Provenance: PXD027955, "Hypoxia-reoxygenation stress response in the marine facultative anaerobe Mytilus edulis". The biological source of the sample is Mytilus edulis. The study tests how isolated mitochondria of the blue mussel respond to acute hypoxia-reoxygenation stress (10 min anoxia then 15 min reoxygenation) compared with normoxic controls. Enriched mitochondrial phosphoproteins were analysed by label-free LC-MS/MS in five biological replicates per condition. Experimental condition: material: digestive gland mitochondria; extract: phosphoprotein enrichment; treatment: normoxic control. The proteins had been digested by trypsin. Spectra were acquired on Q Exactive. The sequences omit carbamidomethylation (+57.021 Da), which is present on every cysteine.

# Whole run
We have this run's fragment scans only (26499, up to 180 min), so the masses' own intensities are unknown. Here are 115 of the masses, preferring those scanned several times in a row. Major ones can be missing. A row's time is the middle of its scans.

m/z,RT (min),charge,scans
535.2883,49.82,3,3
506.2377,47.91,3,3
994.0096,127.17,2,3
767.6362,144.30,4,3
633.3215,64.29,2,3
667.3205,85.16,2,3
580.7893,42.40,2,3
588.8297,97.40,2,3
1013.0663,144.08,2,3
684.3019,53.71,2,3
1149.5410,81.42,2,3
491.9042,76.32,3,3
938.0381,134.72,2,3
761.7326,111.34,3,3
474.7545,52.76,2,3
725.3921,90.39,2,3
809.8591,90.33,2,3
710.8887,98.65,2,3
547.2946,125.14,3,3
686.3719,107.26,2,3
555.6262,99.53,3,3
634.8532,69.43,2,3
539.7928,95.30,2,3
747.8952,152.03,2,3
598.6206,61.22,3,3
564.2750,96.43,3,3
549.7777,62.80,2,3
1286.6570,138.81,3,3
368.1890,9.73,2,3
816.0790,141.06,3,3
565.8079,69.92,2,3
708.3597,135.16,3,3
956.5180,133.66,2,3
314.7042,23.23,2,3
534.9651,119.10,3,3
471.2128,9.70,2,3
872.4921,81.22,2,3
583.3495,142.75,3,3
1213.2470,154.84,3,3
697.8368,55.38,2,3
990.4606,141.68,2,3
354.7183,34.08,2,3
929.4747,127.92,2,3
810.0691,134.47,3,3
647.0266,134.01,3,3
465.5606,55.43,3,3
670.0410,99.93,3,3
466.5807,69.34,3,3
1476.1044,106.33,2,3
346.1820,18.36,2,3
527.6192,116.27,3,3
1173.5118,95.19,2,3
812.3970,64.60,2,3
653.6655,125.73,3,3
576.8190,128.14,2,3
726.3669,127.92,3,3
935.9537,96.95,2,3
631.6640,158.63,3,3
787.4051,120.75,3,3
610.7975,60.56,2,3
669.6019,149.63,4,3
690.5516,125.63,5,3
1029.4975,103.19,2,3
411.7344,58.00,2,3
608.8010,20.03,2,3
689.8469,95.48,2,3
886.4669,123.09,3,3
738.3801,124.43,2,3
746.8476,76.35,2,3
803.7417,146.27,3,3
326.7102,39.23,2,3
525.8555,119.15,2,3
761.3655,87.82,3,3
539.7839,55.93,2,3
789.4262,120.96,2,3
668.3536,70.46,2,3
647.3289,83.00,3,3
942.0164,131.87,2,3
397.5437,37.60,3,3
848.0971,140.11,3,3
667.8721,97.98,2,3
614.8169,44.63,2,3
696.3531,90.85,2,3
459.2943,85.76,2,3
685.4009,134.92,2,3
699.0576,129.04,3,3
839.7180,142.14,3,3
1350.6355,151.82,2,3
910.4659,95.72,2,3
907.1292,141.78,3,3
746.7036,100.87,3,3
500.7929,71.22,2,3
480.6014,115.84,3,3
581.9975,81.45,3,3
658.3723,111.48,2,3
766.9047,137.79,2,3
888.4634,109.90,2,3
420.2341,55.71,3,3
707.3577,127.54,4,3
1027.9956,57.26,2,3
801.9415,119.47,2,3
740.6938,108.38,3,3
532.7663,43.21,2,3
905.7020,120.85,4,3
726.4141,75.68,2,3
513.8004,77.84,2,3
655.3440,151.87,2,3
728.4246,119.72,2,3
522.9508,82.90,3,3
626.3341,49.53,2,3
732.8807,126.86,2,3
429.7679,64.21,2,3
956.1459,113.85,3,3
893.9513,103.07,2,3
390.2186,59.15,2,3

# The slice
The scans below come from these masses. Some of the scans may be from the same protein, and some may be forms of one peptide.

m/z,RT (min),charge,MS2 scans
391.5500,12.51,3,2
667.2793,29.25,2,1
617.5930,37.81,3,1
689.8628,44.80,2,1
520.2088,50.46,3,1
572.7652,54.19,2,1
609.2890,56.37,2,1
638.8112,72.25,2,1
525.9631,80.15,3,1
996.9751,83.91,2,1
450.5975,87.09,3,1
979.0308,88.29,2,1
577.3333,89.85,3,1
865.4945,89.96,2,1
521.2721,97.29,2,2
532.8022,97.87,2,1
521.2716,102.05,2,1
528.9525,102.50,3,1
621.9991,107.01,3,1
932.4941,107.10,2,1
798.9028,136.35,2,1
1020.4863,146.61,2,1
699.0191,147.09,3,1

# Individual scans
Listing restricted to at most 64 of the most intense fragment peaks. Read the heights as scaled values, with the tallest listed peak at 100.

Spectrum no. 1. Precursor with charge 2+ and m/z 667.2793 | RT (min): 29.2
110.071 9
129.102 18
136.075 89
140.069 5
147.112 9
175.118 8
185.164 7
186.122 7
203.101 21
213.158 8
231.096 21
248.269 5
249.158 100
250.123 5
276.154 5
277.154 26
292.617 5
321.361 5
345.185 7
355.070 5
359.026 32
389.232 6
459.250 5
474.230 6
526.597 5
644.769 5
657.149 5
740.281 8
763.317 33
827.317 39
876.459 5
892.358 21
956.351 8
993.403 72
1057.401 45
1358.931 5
First choice: YITESSDEM[Oxidation]SR
Probability correct: 99%
From: CNTNAP2 (MEDL_49520, A0A8S3TT67)
Fragment annotation:
mz,ion
136.075,imm Y
175.118,y1
203.101,internal TE-CO
231.096,internal TE
249.158,a2
277.154,b2
345.185,y3-CH4SO
474.230,y4-CH4SO
740.281,y6
763.317,y7-CH4SO
827.317,y7
892.358,y8-CH4SO
956.351,y8
993.403,y9-CH4SO
1057.401,y9

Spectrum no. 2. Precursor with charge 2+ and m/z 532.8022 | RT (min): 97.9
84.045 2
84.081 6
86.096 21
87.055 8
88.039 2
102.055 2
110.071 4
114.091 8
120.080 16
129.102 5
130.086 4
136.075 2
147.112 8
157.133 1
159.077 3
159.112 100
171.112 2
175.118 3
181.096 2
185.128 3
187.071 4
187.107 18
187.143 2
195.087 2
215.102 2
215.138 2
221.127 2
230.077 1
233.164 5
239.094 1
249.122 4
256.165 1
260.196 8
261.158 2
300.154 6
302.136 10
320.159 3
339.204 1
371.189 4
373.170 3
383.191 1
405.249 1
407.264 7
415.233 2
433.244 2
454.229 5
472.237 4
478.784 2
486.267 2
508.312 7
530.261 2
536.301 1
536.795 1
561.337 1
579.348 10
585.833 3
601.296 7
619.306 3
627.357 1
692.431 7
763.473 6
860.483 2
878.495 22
First choice: SVDALATFIK
Probability correct: 99%
From: Thioredoxin domain-containing protein (MEDL_37520, A0A8S3T177)
Fragment annotation:
mz,ion
84.081,imm K-NH3
86.096,imm L/I
88.039,imm D
120.080,imm F
129.102,y1-H2O
130.086,y1-NH3
147.112,y1
157.133,internal AL-CO
159.077,internal DA-CO
159.112,a2
185.128,internal AL
187.071,internal DA
187.107,b2
215.102,internal VD
221.127,internal TF-CO
233.164,internal FI-CO
249.122,internal TF
256.165,internal ALA
260.196,y2
261.158,internal FI
300.154,internal DAL
302.136,b3
320.159,internal ATF
371.189,internal DALA
373.170,b4
407.264,y3
433.244,internal LATF
508.312,y4
561.337,y5-H2O
579.348,y5
692.431,y6
763.473,y7
860.483,y8-H2O
878.495,y8

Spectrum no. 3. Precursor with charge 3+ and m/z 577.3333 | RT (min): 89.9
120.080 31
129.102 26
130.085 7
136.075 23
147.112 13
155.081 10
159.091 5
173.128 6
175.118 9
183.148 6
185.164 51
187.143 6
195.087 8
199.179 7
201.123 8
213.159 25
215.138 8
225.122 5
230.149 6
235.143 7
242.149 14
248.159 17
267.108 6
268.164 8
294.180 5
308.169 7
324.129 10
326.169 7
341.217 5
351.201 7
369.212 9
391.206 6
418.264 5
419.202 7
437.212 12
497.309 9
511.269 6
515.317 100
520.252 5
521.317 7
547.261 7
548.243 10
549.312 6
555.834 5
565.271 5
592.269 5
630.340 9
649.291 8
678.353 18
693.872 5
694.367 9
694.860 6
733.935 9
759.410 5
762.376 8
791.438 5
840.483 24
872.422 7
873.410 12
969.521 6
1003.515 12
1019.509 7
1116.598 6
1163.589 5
First choice: VLIQLGHEPLDPGLTK
Probability correct: 99%
From: MTCH (MEDL_12121, A0A8S3QQS7)
Fragment annotation:
mz,ion
129.102,y1-H2O
130.085,y1-NH3
147.112,y1
155.081,internal PG
185.164,a2
187.143,internal LT-CO
195.087,internal GH
201.123,y4-NH3^2+
213.159,b2
215.138,internal LT
230.149,y2-H2O
242.149,internal IQ
248.159,y2
267.108,internal HE
268.164,internal PGL
308.169,internal LGH
324.129,internal GHE
326.169,internal PLD
369.212,internal PGLT
418.264,y4
437.212,internal LGHE
497.309,y5-H2O
515.317,y5
630.340,y6
693.872,y13-H2O^2+
694.367,y13-NH3^2+
759.410,y14^2+
840.483,y8
969.521,y9
1163.589,y11

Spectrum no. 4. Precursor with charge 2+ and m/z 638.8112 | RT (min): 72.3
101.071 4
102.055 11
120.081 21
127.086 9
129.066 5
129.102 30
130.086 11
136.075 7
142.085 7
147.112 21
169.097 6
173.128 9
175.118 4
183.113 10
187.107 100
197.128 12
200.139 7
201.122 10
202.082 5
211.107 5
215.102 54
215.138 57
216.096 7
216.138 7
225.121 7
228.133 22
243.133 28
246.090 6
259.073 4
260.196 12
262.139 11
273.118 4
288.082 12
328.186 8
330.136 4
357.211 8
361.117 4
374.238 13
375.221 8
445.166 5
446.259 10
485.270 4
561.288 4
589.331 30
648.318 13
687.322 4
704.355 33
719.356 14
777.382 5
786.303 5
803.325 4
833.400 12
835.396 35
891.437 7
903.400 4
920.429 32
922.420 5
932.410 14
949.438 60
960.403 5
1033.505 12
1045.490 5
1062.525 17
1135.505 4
First choice: DVINMDSQNLK
Probability correct: 99%
From: Thioredoxin domain-containing protein (MEDL_37520, A0A8S3T177)
Fragment annotation:
mz,ion
101.071,imm Q
129.102,y1-H2O
130.086,y1-NH3
147.112,y1
187.107,a2
200.139,internal IN-CO
215.102,b2
216.096,internal SQ
228.133,internal IN
246.090,internal NM
260.196,y2
328.186,b3
357.211,y3-NH3
361.117,internal NMD
374.238,y3
445.166,internal DSQN
485.270,y4-NH3
589.331,y5
704.355,y6
835.396,y7
932.410,y8-NH3
949.438,y8
1045.490,y9-NH3
1062.525,y9

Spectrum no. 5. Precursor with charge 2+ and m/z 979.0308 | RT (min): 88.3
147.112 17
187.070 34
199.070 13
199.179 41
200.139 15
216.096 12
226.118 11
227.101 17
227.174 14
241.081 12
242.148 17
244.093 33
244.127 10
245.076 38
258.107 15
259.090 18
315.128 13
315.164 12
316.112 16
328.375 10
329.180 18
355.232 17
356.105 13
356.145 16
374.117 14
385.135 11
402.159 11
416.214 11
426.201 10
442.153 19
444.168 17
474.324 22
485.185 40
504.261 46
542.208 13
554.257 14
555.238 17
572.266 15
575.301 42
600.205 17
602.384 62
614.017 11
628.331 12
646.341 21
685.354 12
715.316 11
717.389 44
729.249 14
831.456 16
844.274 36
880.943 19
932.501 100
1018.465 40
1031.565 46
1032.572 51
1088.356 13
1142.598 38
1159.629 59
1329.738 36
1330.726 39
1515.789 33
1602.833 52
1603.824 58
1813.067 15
First choice: ILQSGEGIQVTNDGATILK
Probability correct: 99%
From: T-complex protein 1 subunit beta (MEDL_12090, A0A8S3QKL6)
Fragment annotation:
mz,ion
147.112,y1
199.179,a2
227.174,b2
244.093,internal GEG
315.164,internal VTN
329.180,internal LQS
355.232,b3
402.159,internal QSGE
474.324,y4
602.384,y6
628.331,b6
685.354,b7
831.456,y8
932.501,y9
1031.565,y10
1032.572,y10 13C
1142.598,y11-NH3
1159.629,y11
1329.738,y13
1515.789,y15
1602.833,y16
1603.824,y16 13C

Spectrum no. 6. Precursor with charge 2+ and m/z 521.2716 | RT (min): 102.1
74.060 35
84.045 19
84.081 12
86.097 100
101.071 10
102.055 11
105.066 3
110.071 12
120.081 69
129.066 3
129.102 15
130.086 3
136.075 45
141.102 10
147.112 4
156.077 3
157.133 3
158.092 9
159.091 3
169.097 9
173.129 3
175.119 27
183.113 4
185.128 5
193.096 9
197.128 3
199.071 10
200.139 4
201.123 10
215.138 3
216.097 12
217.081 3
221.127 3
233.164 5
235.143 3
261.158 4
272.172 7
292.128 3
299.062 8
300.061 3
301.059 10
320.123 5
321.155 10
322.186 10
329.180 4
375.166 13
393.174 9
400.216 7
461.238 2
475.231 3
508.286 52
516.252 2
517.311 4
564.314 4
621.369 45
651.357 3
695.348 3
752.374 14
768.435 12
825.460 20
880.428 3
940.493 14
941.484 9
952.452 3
First choice: TDGFLGLYR
Probability correct: 99%
From: MTCH (MEDL_12121, A0A8S3QQS7)
Fragment annotation:
mz,ion
74.060,a1
86.097,imm L/I
120.081,imm F
136.075,imm Y
158.092,y1-NH3
175.119,y1
199.071,b2-H2O
217.081,b2
233.164,internal FL-CO
261.158,internal FL
320.123,internal DGF
321.155,y2-NH3
508.286,y4
621.369,y5
768.435,y6
825.460,y7
940.493,y8

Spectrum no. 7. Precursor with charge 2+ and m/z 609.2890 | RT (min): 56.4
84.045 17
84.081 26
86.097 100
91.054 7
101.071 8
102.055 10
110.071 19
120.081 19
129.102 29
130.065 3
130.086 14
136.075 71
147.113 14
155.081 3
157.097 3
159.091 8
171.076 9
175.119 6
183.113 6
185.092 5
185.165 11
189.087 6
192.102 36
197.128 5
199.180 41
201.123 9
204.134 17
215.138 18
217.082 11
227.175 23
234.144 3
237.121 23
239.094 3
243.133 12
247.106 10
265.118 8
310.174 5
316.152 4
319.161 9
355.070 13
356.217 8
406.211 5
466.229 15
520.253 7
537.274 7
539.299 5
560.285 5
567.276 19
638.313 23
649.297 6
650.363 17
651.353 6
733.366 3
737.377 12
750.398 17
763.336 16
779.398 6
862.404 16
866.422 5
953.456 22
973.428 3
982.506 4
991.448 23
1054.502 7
First choice: YTSEVATFDGK
Probability correct: 99%
From: CNTNAP2 (MEDL_49520, A0A8S3TT67)
Fragment annotation:
mz,ion
84.045,imm E-H2O
84.081,imm K-NH3
102.055,imm E
120.081,imm F
129.102,y1-H2O
130.086,y1-NH3
136.075,imm Y
147.113,y1
204.134,y2
237.121,a2
247.106,b2-H2O
265.118,b2
316.152,internal SEV
319.161,y3
466.229,y4
567.276,y5
638.313,y6
737.377,y7
866.422,y8
953.456,y9
1054.502,y10

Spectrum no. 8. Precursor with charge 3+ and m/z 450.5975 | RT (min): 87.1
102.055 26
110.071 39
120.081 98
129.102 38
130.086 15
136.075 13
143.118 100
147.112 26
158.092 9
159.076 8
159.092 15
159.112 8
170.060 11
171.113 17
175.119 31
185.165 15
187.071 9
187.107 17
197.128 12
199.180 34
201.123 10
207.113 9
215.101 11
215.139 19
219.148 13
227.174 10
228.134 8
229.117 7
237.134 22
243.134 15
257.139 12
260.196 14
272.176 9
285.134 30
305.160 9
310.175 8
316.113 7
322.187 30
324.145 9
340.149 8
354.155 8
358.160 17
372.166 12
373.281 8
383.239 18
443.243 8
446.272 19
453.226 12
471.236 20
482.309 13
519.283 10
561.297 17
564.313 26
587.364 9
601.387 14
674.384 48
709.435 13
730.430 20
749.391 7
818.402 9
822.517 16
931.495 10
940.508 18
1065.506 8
First choice: LEDAVLNIVHVK
Probability correct: 99%
From: SPAG9 (MEDL_18120, A0A8S3RA38)
Fragment annotation:
mz,ion
102.055,imm E
110.071,imm H
129.102,y1-H2O
130.086,y1-NH3
147.112,y1
215.139,a2
243.134,b2
340.149,b3-H2O
358.160,b3
383.239,y3
482.309,y4
709.435,y6
822.517,y7

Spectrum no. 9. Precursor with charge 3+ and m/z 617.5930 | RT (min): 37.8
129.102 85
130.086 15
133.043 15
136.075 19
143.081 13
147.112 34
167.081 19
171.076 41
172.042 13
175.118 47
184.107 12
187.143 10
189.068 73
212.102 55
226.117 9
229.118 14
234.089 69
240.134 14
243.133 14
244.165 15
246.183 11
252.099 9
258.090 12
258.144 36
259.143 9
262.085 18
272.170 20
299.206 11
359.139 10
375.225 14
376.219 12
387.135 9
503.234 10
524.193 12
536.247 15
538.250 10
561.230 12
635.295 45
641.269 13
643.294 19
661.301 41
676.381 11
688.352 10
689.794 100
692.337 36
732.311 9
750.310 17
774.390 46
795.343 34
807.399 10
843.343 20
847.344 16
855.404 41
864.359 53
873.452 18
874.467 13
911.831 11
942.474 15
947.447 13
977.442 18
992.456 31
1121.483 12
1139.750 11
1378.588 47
First choice: CTPNPCEHYGVCTQK
Probability correct: 99%
From: CNTNAP2 (MEDL_49520, A0A8S3TT67)
Fragment annotation:
mz,ion
129.102,y1-H2O
130.086,y1-NH3
133.043,a1
136.075,imm Y
147.112,y1
234.089,a2
258.144,y2-NH3
262.085,b2
359.139,b3
376.219,y3
387.135,internal PCE
524.193,internal PCEH
536.247,y4
641.269,y10^2+
689.794,y11^2+
692.337,y6
795.343,y13^2+
855.404,y7
992.456,y8
1378.588,y11

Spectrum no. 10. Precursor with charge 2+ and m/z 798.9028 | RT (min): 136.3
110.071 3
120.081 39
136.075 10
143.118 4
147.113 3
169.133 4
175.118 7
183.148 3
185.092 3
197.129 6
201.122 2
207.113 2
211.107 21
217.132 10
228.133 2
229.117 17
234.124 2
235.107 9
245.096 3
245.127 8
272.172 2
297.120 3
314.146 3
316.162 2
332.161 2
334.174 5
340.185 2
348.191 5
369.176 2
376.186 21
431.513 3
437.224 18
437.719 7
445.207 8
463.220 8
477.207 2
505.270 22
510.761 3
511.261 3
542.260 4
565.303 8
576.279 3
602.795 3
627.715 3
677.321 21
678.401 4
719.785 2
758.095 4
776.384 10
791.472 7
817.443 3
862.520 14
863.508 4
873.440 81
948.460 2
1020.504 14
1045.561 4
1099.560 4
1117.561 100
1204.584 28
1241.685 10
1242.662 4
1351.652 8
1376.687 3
First choice: unassigned

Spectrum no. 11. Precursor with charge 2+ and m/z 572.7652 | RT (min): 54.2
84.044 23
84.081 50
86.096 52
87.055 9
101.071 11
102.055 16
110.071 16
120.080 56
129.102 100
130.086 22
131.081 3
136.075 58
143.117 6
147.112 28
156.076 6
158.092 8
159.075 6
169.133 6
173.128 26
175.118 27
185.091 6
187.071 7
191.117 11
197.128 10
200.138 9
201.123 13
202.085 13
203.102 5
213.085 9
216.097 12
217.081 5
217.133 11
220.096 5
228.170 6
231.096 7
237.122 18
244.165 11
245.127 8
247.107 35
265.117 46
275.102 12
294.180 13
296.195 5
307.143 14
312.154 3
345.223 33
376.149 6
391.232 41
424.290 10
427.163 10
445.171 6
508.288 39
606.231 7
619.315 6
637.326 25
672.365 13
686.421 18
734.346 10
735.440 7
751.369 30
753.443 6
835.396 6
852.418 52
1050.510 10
First choice: EYTNEYGIR
Probability correct: 99%
From: CNTNAP2 (MEDL_49520, A0A8S3TT67)
Fragment annotation:
mz,ion
84.044,imm E-H2O
86.096,imm L/I
87.055,imm N
102.055,a1
136.075,imm Y
158.092,y1-NH3
175.118,y1
265.117,a2
275.102,b2-H2O
345.223,y3
376.149,b3-H2O
508.288,y4
619.315,y5-H2O
637.326,y5
734.346,y6-NH3
751.369,y6
835.396,y7-NH3
852.418,y7

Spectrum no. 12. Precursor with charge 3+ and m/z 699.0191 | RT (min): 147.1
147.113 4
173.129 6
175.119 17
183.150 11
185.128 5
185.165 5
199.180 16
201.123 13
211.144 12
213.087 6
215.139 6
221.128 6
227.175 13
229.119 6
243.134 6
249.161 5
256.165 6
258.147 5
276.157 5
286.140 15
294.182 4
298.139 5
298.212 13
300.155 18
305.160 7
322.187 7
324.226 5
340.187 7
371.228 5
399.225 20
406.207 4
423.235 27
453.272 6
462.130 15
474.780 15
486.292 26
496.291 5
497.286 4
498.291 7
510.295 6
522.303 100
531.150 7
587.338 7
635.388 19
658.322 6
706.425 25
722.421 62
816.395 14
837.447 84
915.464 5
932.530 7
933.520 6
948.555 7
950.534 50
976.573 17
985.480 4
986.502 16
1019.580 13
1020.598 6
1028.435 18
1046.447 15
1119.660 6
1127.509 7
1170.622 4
First choice: VGELVCEGDSVLDSIVTFR
Probability correct: 99%
From: CNTNAP2 (MEDL_49520, A0A8S3TT67)
Fragment annotation:
mz,ion
173.129,internal SI-CO
175.119,y1
201.123,internal SI
215.139,internal EL-CO
229.119,internal LD
243.134,internal EL
258.147,a3
286.140,b3
300.155,internal GEL
305.160,y2-NH3
322.187,y2
371.228,a4
399.225,b4
406.207,y3-NH3
423.235,y3
462.130,internal CEGD
498.291,b5
522.303,y4
635.388,y5
658.322,b6
722.421,y6
837.447,y7
950.534,y8
1028.435,b10-H2O
1046.447,b10
1127.509,b11-H2O

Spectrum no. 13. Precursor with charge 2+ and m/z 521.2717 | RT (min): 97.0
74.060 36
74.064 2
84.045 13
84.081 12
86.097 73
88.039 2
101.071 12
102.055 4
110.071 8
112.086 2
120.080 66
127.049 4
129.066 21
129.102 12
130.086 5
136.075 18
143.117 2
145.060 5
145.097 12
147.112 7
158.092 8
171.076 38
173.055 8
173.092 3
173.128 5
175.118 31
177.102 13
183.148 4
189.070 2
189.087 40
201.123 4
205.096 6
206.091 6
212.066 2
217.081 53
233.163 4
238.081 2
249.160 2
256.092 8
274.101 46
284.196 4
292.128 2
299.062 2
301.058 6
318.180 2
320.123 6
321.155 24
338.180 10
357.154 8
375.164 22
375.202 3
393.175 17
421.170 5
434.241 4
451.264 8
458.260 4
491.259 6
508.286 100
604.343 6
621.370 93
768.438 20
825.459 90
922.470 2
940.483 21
Same precursor as scan 6, but 5 min earlier. Shared peaks include that scan's b2, y1, y4, y5, y6, y7 and y8.
First choice: TDGFLGLYR
Probability correct: 99%
From: MTCH (MEDL_12121, A0A8S3QQS7)
Fragment annotation:
mz,ion
74.060,a1
86.097,imm L/I
88.039,imm D
112.086,imm R-NH3
120.080,imm F
136.075,imm Y
145.060,internal DG-CO
158.092,y1-NH3
173.055,internal DG
175.118,y1
177.102,internal GF-CO
189.087,a2
205.096,internal GF
217.081,b2
256.092,b3-H2O
274.101,b3
284.196,internal LGL
318.180,internal GFL
320.123,internal DGF
321.155,y2-NH3
338.180,y2
375.202,internal GFLG
393.175,a4
421.170,b4
434.241,y3-NH3
451.264,y3
491.259,y4-NH3
508.286,y4
604.343,y5-NH3
621.370,y5
768.438,y6
825.459,y7
922.470,y8-H2O
940.483,y8

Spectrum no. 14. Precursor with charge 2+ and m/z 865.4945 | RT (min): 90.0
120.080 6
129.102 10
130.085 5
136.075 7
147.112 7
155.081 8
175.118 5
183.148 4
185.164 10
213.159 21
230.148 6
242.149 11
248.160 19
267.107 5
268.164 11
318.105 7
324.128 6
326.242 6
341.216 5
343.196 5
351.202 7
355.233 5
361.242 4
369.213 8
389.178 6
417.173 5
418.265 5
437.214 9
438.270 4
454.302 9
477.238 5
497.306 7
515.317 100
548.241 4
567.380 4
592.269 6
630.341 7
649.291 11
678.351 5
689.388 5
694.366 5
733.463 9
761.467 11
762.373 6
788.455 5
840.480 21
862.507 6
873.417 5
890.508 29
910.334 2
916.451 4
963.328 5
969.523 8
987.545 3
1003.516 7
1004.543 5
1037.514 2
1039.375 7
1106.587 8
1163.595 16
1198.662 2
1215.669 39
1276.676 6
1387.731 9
The same neutral mass as scan 3, at another charge and at about the same time. The peaks in common include that scan's y1, y2, y4, y5, y6, y8, y9 and y11.
First choice: VLIQLGHEPLDPGLTK
Probability correct: 99%
From: MTCH (MEDL_12121, A0A8S3QQS7)
Fragment annotation:
mz,ion
129.102,y1-H2O
130.085,y1-NH3
147.112,y1
155.081,internal PG
185.164,a2
213.159,b2
230.148,y2-H2O
242.149,internal IQ
248.160,y2
267.107,internal HE
268.164,internal PGL
324.128,internal GHE
326.242,b3
355.233,internal LIQ
361.242,y3
369.213,internal PGLT
418.265,y4
437.214,internal LGHE
454.302,b4
497.306,y5-H2O
515.317,y5
567.380,b5
630.341,y6
694.366,y13-NH3^2+
761.467,b7
840.480,y8
862.507,a8
890.508,b8
969.523,y9
987.545,b9
1106.587,y10
1163.595,y11
1215.669,b11
1276.676,y12
1387.731,y13-NH3

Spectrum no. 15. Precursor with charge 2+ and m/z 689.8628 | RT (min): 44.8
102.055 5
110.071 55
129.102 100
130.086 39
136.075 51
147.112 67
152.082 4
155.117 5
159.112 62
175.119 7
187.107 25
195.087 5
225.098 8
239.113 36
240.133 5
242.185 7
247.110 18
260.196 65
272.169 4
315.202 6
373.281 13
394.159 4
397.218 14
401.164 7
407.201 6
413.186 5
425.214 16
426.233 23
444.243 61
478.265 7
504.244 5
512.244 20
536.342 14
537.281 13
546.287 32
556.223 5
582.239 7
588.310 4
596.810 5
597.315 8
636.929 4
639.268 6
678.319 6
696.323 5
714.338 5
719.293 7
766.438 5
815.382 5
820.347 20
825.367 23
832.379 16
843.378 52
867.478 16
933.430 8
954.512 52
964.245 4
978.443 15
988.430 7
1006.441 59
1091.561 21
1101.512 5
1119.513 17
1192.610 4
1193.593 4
First choice: SVTHSTTEYILK
Probability correct: 99%
From: MACPF domain-containing protein (MEDL_41642, A0A8S3TI81)
Fragment annotation:
mz,ion
102.055,imm E
110.071,imm H
129.102,y1-H2O
130.086,y1-NH3
136.075,imm Y
147.112,y1
159.112,a2
187.107,b2
225.098,internal HS
239.113,internal TH
242.185,y2-H2O
260.196,y2
373.281,y3
394.159,internal TEY
397.218,a4
407.201,b4-H2O
413.186,b8-H2O^2+
425.214,b4
512.244,b5
536.342,y4
537.281,y9-H2O^2+
546.287,y9^2+
596.810,y10^2+
696.323,b7-H2O
714.338,b7
766.438,y6
815.382,a8
825.367,b8-H2O
843.378,b8
867.478,y7
954.512,y8
978.443,a9
988.430,b9-H2O
1006.441,b9
1091.561,y9
1101.512,b10-H2O
1119.513,b10
1192.610,y10

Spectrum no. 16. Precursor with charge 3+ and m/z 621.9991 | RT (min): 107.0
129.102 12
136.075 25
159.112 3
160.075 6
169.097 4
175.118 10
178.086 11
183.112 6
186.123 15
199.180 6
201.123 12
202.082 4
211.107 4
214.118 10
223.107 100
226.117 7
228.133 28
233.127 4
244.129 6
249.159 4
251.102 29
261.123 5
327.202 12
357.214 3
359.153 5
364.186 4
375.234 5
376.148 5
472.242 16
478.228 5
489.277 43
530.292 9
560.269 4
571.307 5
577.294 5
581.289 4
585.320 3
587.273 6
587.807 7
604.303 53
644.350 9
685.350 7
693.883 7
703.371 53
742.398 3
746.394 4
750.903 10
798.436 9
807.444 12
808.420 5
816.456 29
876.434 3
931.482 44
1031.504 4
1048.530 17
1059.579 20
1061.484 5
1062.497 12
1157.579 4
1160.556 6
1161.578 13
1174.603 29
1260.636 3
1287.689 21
First choice: SYLNVLDKDIVDNSLR
Probability correct: 99%
From: fatty acid amide hydrolase (MEDL_8387, A0A8S3QD09)
Fragment annotation:
mz,ion
136.075,imm Y
175.118,y1
183.112,internal SL-H2O
186.123,internal NV-CO
201.123,internal SL
202.082,internal NS
214.118,internal NV
223.107,a2
228.133,internal LN
244.129,internal DK
251.102,b2
327.202,internal LNV
357.214,internal LDK
359.153,internal DKD
364.186,b3
375.234,y3
472.242,internal LDKD
478.228,b4
489.277,y4
530.292,y9^2+
560.269,b5-NH3
577.294,b5
587.273,y5-NH3
587.807,y10^2+
604.303,y5
644.350,y11^2+
693.883,y12^2+
703.371,y6
750.903,y13^2+
807.444,y14^2+
816.456,y7
931.482,y8
1031.504,b9-NH3
1048.530,b9
1059.579,y9
1157.579,y10-NH3
1174.603,y10
1287.689,y11

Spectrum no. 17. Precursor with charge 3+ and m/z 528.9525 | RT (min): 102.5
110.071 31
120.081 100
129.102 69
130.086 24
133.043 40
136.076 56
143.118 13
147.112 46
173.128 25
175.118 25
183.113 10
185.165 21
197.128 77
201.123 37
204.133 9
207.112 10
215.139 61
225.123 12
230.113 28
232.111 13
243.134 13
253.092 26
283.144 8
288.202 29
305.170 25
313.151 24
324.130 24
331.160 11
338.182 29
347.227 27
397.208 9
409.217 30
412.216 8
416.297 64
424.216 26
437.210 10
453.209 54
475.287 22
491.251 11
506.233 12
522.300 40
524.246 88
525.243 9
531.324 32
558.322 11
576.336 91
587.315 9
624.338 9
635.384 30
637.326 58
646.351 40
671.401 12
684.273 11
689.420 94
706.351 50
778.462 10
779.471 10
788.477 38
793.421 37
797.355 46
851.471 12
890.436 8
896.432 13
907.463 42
First choice: SIHDALCVLTQTVK
Probability correct: 99%
From: T-complex protein 1 subunit beta (MEDL_12090, A0A8S3QKL6)
Fragment annotation:
mz,ion
110.071,imm H
129.102,y1-H2O
130.086,y1-NH3
133.043,imm C(cam)
147.112,y1
173.128,a2
183.113,b2-H2O
197.128,internal LT-H2O
201.123,b2
215.139,internal LT
230.113,internal TQ
253.092,internal HD
313.151,internal TQT-H2O
324.130,internal HDA
331.160,internal TQT
338.182,b3
347.227,y3
437.210,internal IHDA
453.209,b4
475.287,y4
506.233,b5-H2O
522.300,y9-H2O^2+
524.246,b5
558.322,y5-H2O
576.336,y5
624.338,y11^2+
637.326,b6
671.401,y6-H2O
689.420,y6
788.477,y7
797.355,b7
896.432,b8

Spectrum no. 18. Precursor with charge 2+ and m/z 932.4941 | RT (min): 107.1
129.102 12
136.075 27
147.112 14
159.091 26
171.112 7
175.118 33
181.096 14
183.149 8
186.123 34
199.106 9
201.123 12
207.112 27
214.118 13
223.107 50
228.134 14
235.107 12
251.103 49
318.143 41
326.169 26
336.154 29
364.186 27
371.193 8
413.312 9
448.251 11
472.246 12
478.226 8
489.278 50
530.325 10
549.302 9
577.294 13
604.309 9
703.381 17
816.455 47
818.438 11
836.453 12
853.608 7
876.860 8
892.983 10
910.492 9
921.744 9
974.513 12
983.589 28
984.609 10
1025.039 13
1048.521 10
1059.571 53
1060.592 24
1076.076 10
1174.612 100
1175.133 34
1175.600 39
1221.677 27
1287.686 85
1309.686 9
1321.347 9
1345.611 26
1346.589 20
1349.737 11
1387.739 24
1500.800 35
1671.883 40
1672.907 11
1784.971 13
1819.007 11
The same neutral mass as scan 16, at another charge and at about the same time. Recurring here: that scan's y1, y4, y5, y6, y7, y9, y10 and y11.
First choice: SYLNVLDKDIVDNSLR
Probability correct: 99%
From: fatty acid amide hydrolase (MEDL_8387, A0A8S3QD09)
Fragment annotation:
mz,ion
136.075,imm Y
175.118,y1
186.123,internal NV-CO
201.123,internal SL
214.118,internal NV
223.107,a2
228.134,internal LN
251.103,b2
364.186,b3
472.246,y4-NH3
478.226,b4
489.278,y4
549.302,a5
577.294,b5
604.309,y5
703.381,y6
816.455,y7
1048.521,b9
1059.571,y9
1174.612,y10
1287.686,y11
1500.800,y13
1671.883,b15-H2O

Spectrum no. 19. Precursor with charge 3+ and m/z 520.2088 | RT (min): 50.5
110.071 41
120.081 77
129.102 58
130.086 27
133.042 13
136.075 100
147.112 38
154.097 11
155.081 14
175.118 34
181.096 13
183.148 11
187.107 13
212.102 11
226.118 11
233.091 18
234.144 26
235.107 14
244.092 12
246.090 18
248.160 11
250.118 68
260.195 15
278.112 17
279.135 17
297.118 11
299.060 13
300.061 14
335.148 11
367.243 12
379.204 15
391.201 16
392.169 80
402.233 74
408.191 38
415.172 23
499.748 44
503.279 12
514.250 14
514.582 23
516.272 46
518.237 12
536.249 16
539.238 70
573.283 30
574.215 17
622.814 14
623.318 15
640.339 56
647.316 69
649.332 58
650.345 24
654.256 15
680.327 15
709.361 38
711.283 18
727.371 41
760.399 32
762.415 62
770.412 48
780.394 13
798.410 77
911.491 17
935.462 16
First choice: YNHFNDGGDFGCR
Probability correct: 99%
From: Large ribosomal subunit protein uL30 (MEDL_51395, A0A8S3TYC4)
Fragment annotation:
mz,ion
110.071,imm H
120.081,imm F
133.042,imm C(cam)
136.075,imm Y
175.118,y1
250.118,a2
278.112,b2
335.148,y2
392.169,y3
415.172,b3
539.238,y4
711.283,y6

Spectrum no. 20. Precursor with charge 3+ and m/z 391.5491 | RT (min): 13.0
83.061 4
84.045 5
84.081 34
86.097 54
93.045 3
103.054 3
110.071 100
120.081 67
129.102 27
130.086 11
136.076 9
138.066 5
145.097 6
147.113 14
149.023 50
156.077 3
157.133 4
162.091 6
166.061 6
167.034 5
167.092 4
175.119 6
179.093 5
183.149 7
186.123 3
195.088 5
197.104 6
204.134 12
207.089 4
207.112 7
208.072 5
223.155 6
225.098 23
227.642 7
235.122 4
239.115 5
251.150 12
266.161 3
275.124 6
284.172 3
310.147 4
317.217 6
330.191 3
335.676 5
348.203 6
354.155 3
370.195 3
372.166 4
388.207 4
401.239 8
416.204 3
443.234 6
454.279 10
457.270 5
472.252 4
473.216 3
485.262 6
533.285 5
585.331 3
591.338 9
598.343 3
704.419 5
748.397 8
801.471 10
First choice: FSHPLHHLGK
Probability correct: 99%
From: Thioredoxin domain-containing protein (MEDL_37520, A0A8S3T177)
Fragment annotation:
mz,ion
84.081,imm K-NH3
86.097,imm L/I
110.071,imm H
120.081,imm F
129.102,y1-H2O
130.086,y1-NH3
147.113,y1
186.123,y2-H2O
197.104,internal SH-CO
204.134,y2
207.089,internal SH-H2O
207.112,a2
223.155,internal LH-CO
225.098,internal SH
227.642,y4^2+
251.150,internal LH
275.124,internal HH
317.217,y3
348.203,internal HPL
354.155,b3-H2O
372.166,b3
388.207,internal LHH
401.239,y7^2+
454.279,y4
485.262,internal HPLH
591.338,y5
598.343,internal PLHHL
704.419,y6
801.471,y7

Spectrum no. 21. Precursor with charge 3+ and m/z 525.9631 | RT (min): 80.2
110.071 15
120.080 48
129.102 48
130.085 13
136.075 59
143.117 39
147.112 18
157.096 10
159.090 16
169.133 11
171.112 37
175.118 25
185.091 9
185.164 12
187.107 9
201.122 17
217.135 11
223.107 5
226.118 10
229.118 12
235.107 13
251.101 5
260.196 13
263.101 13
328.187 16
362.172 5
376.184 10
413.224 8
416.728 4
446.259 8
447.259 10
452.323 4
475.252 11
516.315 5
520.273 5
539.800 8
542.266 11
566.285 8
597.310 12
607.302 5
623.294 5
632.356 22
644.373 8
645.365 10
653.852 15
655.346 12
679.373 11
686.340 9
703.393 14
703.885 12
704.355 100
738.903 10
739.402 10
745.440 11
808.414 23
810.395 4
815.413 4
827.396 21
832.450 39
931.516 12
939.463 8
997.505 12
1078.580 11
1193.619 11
First choice: VAVLDFVKPSSQGTK
Probability correct: 99%
From: TXNRD (MEDL_26, A0A8S3PLQ7)
Fragment annotation:
mz,ion
120.080,imm F
129.102,y1-H2O
130.085,y1-NH3
143.117,a2
147.112,y1
157.096,internal PS-CO
171.112,b2
185.091,internal PS
201.122,internal LD-CO
229.118,internal LD
235.107,internal DF-CO
263.101,internal DF
328.187,internal VLD
362.172,internal DFV
376.184,internal LDF
416.728,y8^2+
475.252,internal VLDF
520.273,y5
539.800,y10^2+
597.310,y11^2+
607.302,y6
645.365,b6
653.852,y12^2+
686.340,y7-H2O
703.393,y13^2+
704.355,y7
738.903,y14^2+
739.402,y14^2+ 13C
815.413,y8-NH3
832.450,y8
931.516,y9
1078.580,y10
1193.619,y11

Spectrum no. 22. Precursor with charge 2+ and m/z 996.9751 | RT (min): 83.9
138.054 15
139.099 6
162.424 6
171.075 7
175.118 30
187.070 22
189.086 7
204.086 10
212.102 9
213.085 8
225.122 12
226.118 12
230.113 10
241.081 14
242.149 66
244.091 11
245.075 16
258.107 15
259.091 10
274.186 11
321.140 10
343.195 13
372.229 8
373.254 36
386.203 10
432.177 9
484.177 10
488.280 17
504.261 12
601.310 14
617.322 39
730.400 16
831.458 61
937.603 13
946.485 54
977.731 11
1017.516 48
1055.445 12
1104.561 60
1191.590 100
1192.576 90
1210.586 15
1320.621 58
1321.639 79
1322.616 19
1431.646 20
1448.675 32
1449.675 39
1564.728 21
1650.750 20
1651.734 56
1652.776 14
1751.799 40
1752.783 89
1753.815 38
First choice: LQTSDQESSADTIEDVVR
Probability correct: 99%
From: CNTNAP2 (MEDL_49520, A0A8S3TT67)
Fragment annotation:
mz,ion
171.075,internal TS-H2O
175.118,y1
187.070,internal AD
189.086,internal TS
212.102,internal QT-H2O
225.122,b2-NH3
230.113,internal QT
242.149,b2
244.091,internal DQ
245.075,internal ED
258.107,internal QE
274.186,y2
343.195,b3
373.254,y3
488.280,y4
617.322,y5
730.400,y6
831.458,y7
946.485,y8
1017.516,y9
1104.561,y10
1191.590,y11
1320.621,y12
1431.646,y13-NH3
1448.675,y13
1449.675,y13 13C
1650.750,y15
1751.799,y16

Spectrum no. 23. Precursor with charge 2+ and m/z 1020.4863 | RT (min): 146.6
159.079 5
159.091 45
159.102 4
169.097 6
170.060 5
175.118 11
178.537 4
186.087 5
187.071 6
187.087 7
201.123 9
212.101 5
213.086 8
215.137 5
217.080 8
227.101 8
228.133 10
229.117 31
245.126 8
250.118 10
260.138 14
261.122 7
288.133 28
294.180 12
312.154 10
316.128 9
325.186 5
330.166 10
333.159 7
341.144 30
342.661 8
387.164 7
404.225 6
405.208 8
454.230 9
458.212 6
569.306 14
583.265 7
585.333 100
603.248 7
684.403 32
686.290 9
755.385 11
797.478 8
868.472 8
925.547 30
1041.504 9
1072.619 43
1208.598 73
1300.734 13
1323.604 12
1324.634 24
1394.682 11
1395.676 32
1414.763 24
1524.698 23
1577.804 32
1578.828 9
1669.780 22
First choice: IDTWEADPAGDIWFQFK with an M+1 precursor
Probability correct: 99%
From: CNTNAP2 (MEDL_49520, A0A8S3TT67)
Fragment annotation:
mz,ion
159.091,imm W
201.123,a2
229.117,b2
294.180,y2
312.154,b3-H2O
330.166,b3
341.144,internal DPAG
387.164,internal WEA
404.225,y3-H2O
405.208,y3-NH3
454.230,internal PAGDI
569.306,y4
755.385,y5
868.472,y6
1208.598,y10
1394.682,y12
1395.676,y12 13C

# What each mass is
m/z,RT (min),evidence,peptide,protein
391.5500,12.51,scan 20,FSHPLHHLGK,Thioredoxin domain-containing protein (A0A8S3T177)
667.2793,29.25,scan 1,YITESSDEM[Oxidation]SR,CNTNAP2 (A0A8S3TT67)
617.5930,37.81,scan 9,CTPNPCEHYGVCTQK,CNTNAP2 (A0A8S3TT67)
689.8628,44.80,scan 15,SVTHSTTEYILK,MACPF domain-containing protein (A0A8S3TI81)
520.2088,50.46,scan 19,YNHFNDGGDFGCR,Large ribosomal subunit protein uL30 (A0A8S3TYC4)
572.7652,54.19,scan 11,EYTNEYGIR,CNTNAP2 (A0A8S3TT67)
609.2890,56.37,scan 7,YTSEVATFDGK,CNTNAP2 (A0A8S3TT67)
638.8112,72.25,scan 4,DVINMDSQNLK,Thioredoxin domain-containing protein (A0A8S3T177)
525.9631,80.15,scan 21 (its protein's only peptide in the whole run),VAVLDFVKPSSQGTK,TXNRD (A0A8S3PLQ7) (rests on one peptide)
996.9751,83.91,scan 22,LQTSDQESSADTIEDVVR,CNTNAP2 (A0A8S3TT67)
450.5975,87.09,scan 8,LEDAVLNIVHVK,SPAG9 (A0A8S3RA38)
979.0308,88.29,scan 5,ILQSGEGIQVTNDGATILK,T-complex protein 1 subunit beta (A0A8S3QKL6)
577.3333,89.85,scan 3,VLIQLGHEPLDPGLTK,MTCH (A0A8S3QQS7)
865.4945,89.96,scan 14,VLIQLGHEPLDPGLTK,MTCH (A0A8S3QQS7)
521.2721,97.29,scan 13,TDGFLGLYR,MTCH (A0A8S3QQS7)
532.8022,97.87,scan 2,SVDALATFIK,Thioredoxin domain-containing protein (A0A8S3T177)
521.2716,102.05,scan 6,TDGFLGLYR,MTCH (A0A8S3QQS7)
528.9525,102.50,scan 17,SIHDALCVLTQTVK,T-complex protein 1 subunit beta (A0A8S3QKL6)
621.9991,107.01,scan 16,SYLNVLDKDIVDNSLR,fatty acid amide hydrolase (A0A8S3QD09)
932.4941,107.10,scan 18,SYLNVLDKDIVDNSLR,fatty acid amide hydrolase (A0A8S3QD09)
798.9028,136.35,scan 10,no label,-
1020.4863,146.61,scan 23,IDTWEADPAGDIWFQFK with an M+1 precursor,CNTNAP2 (A0A8S3TT67)
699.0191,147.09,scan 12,VGELVCEGDSVLDSIVTFR,CNTNAP2 (A0A8S3TT67)

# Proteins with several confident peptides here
- Scans 1, 7, 9, 11, 12, 22 and 23: 7 peptides of CNTNAP2 (MEDL_49520, A0A8S3TT67). These scans cover residues 131-139, 187-197, 447-464, 563-577, 800-818, 826-842 and 919-929 of its 1314 residues.
- Scans 2, 4 and 20: 3 peptides of Thioredoxin domain-containing protein (MEDL_37520, A0A8S3T177). These scans cover residues 29-39, 127-136 and 324-333 of its 447 residues.
- Scans 3, 6, 13 and 14: 2 peptides of MTCH (MEDL_12121, A0A8S3QQS7). These scans cover residues 23-38 and 63-71 of its 303 residues.
- Scans 5 and 17: 2 peptides of T-complex protein 1 subunit beta (MEDL_12090, A0A8S3QKL6). These scans cover residues 64-82 and 398-411 of its 642 residues.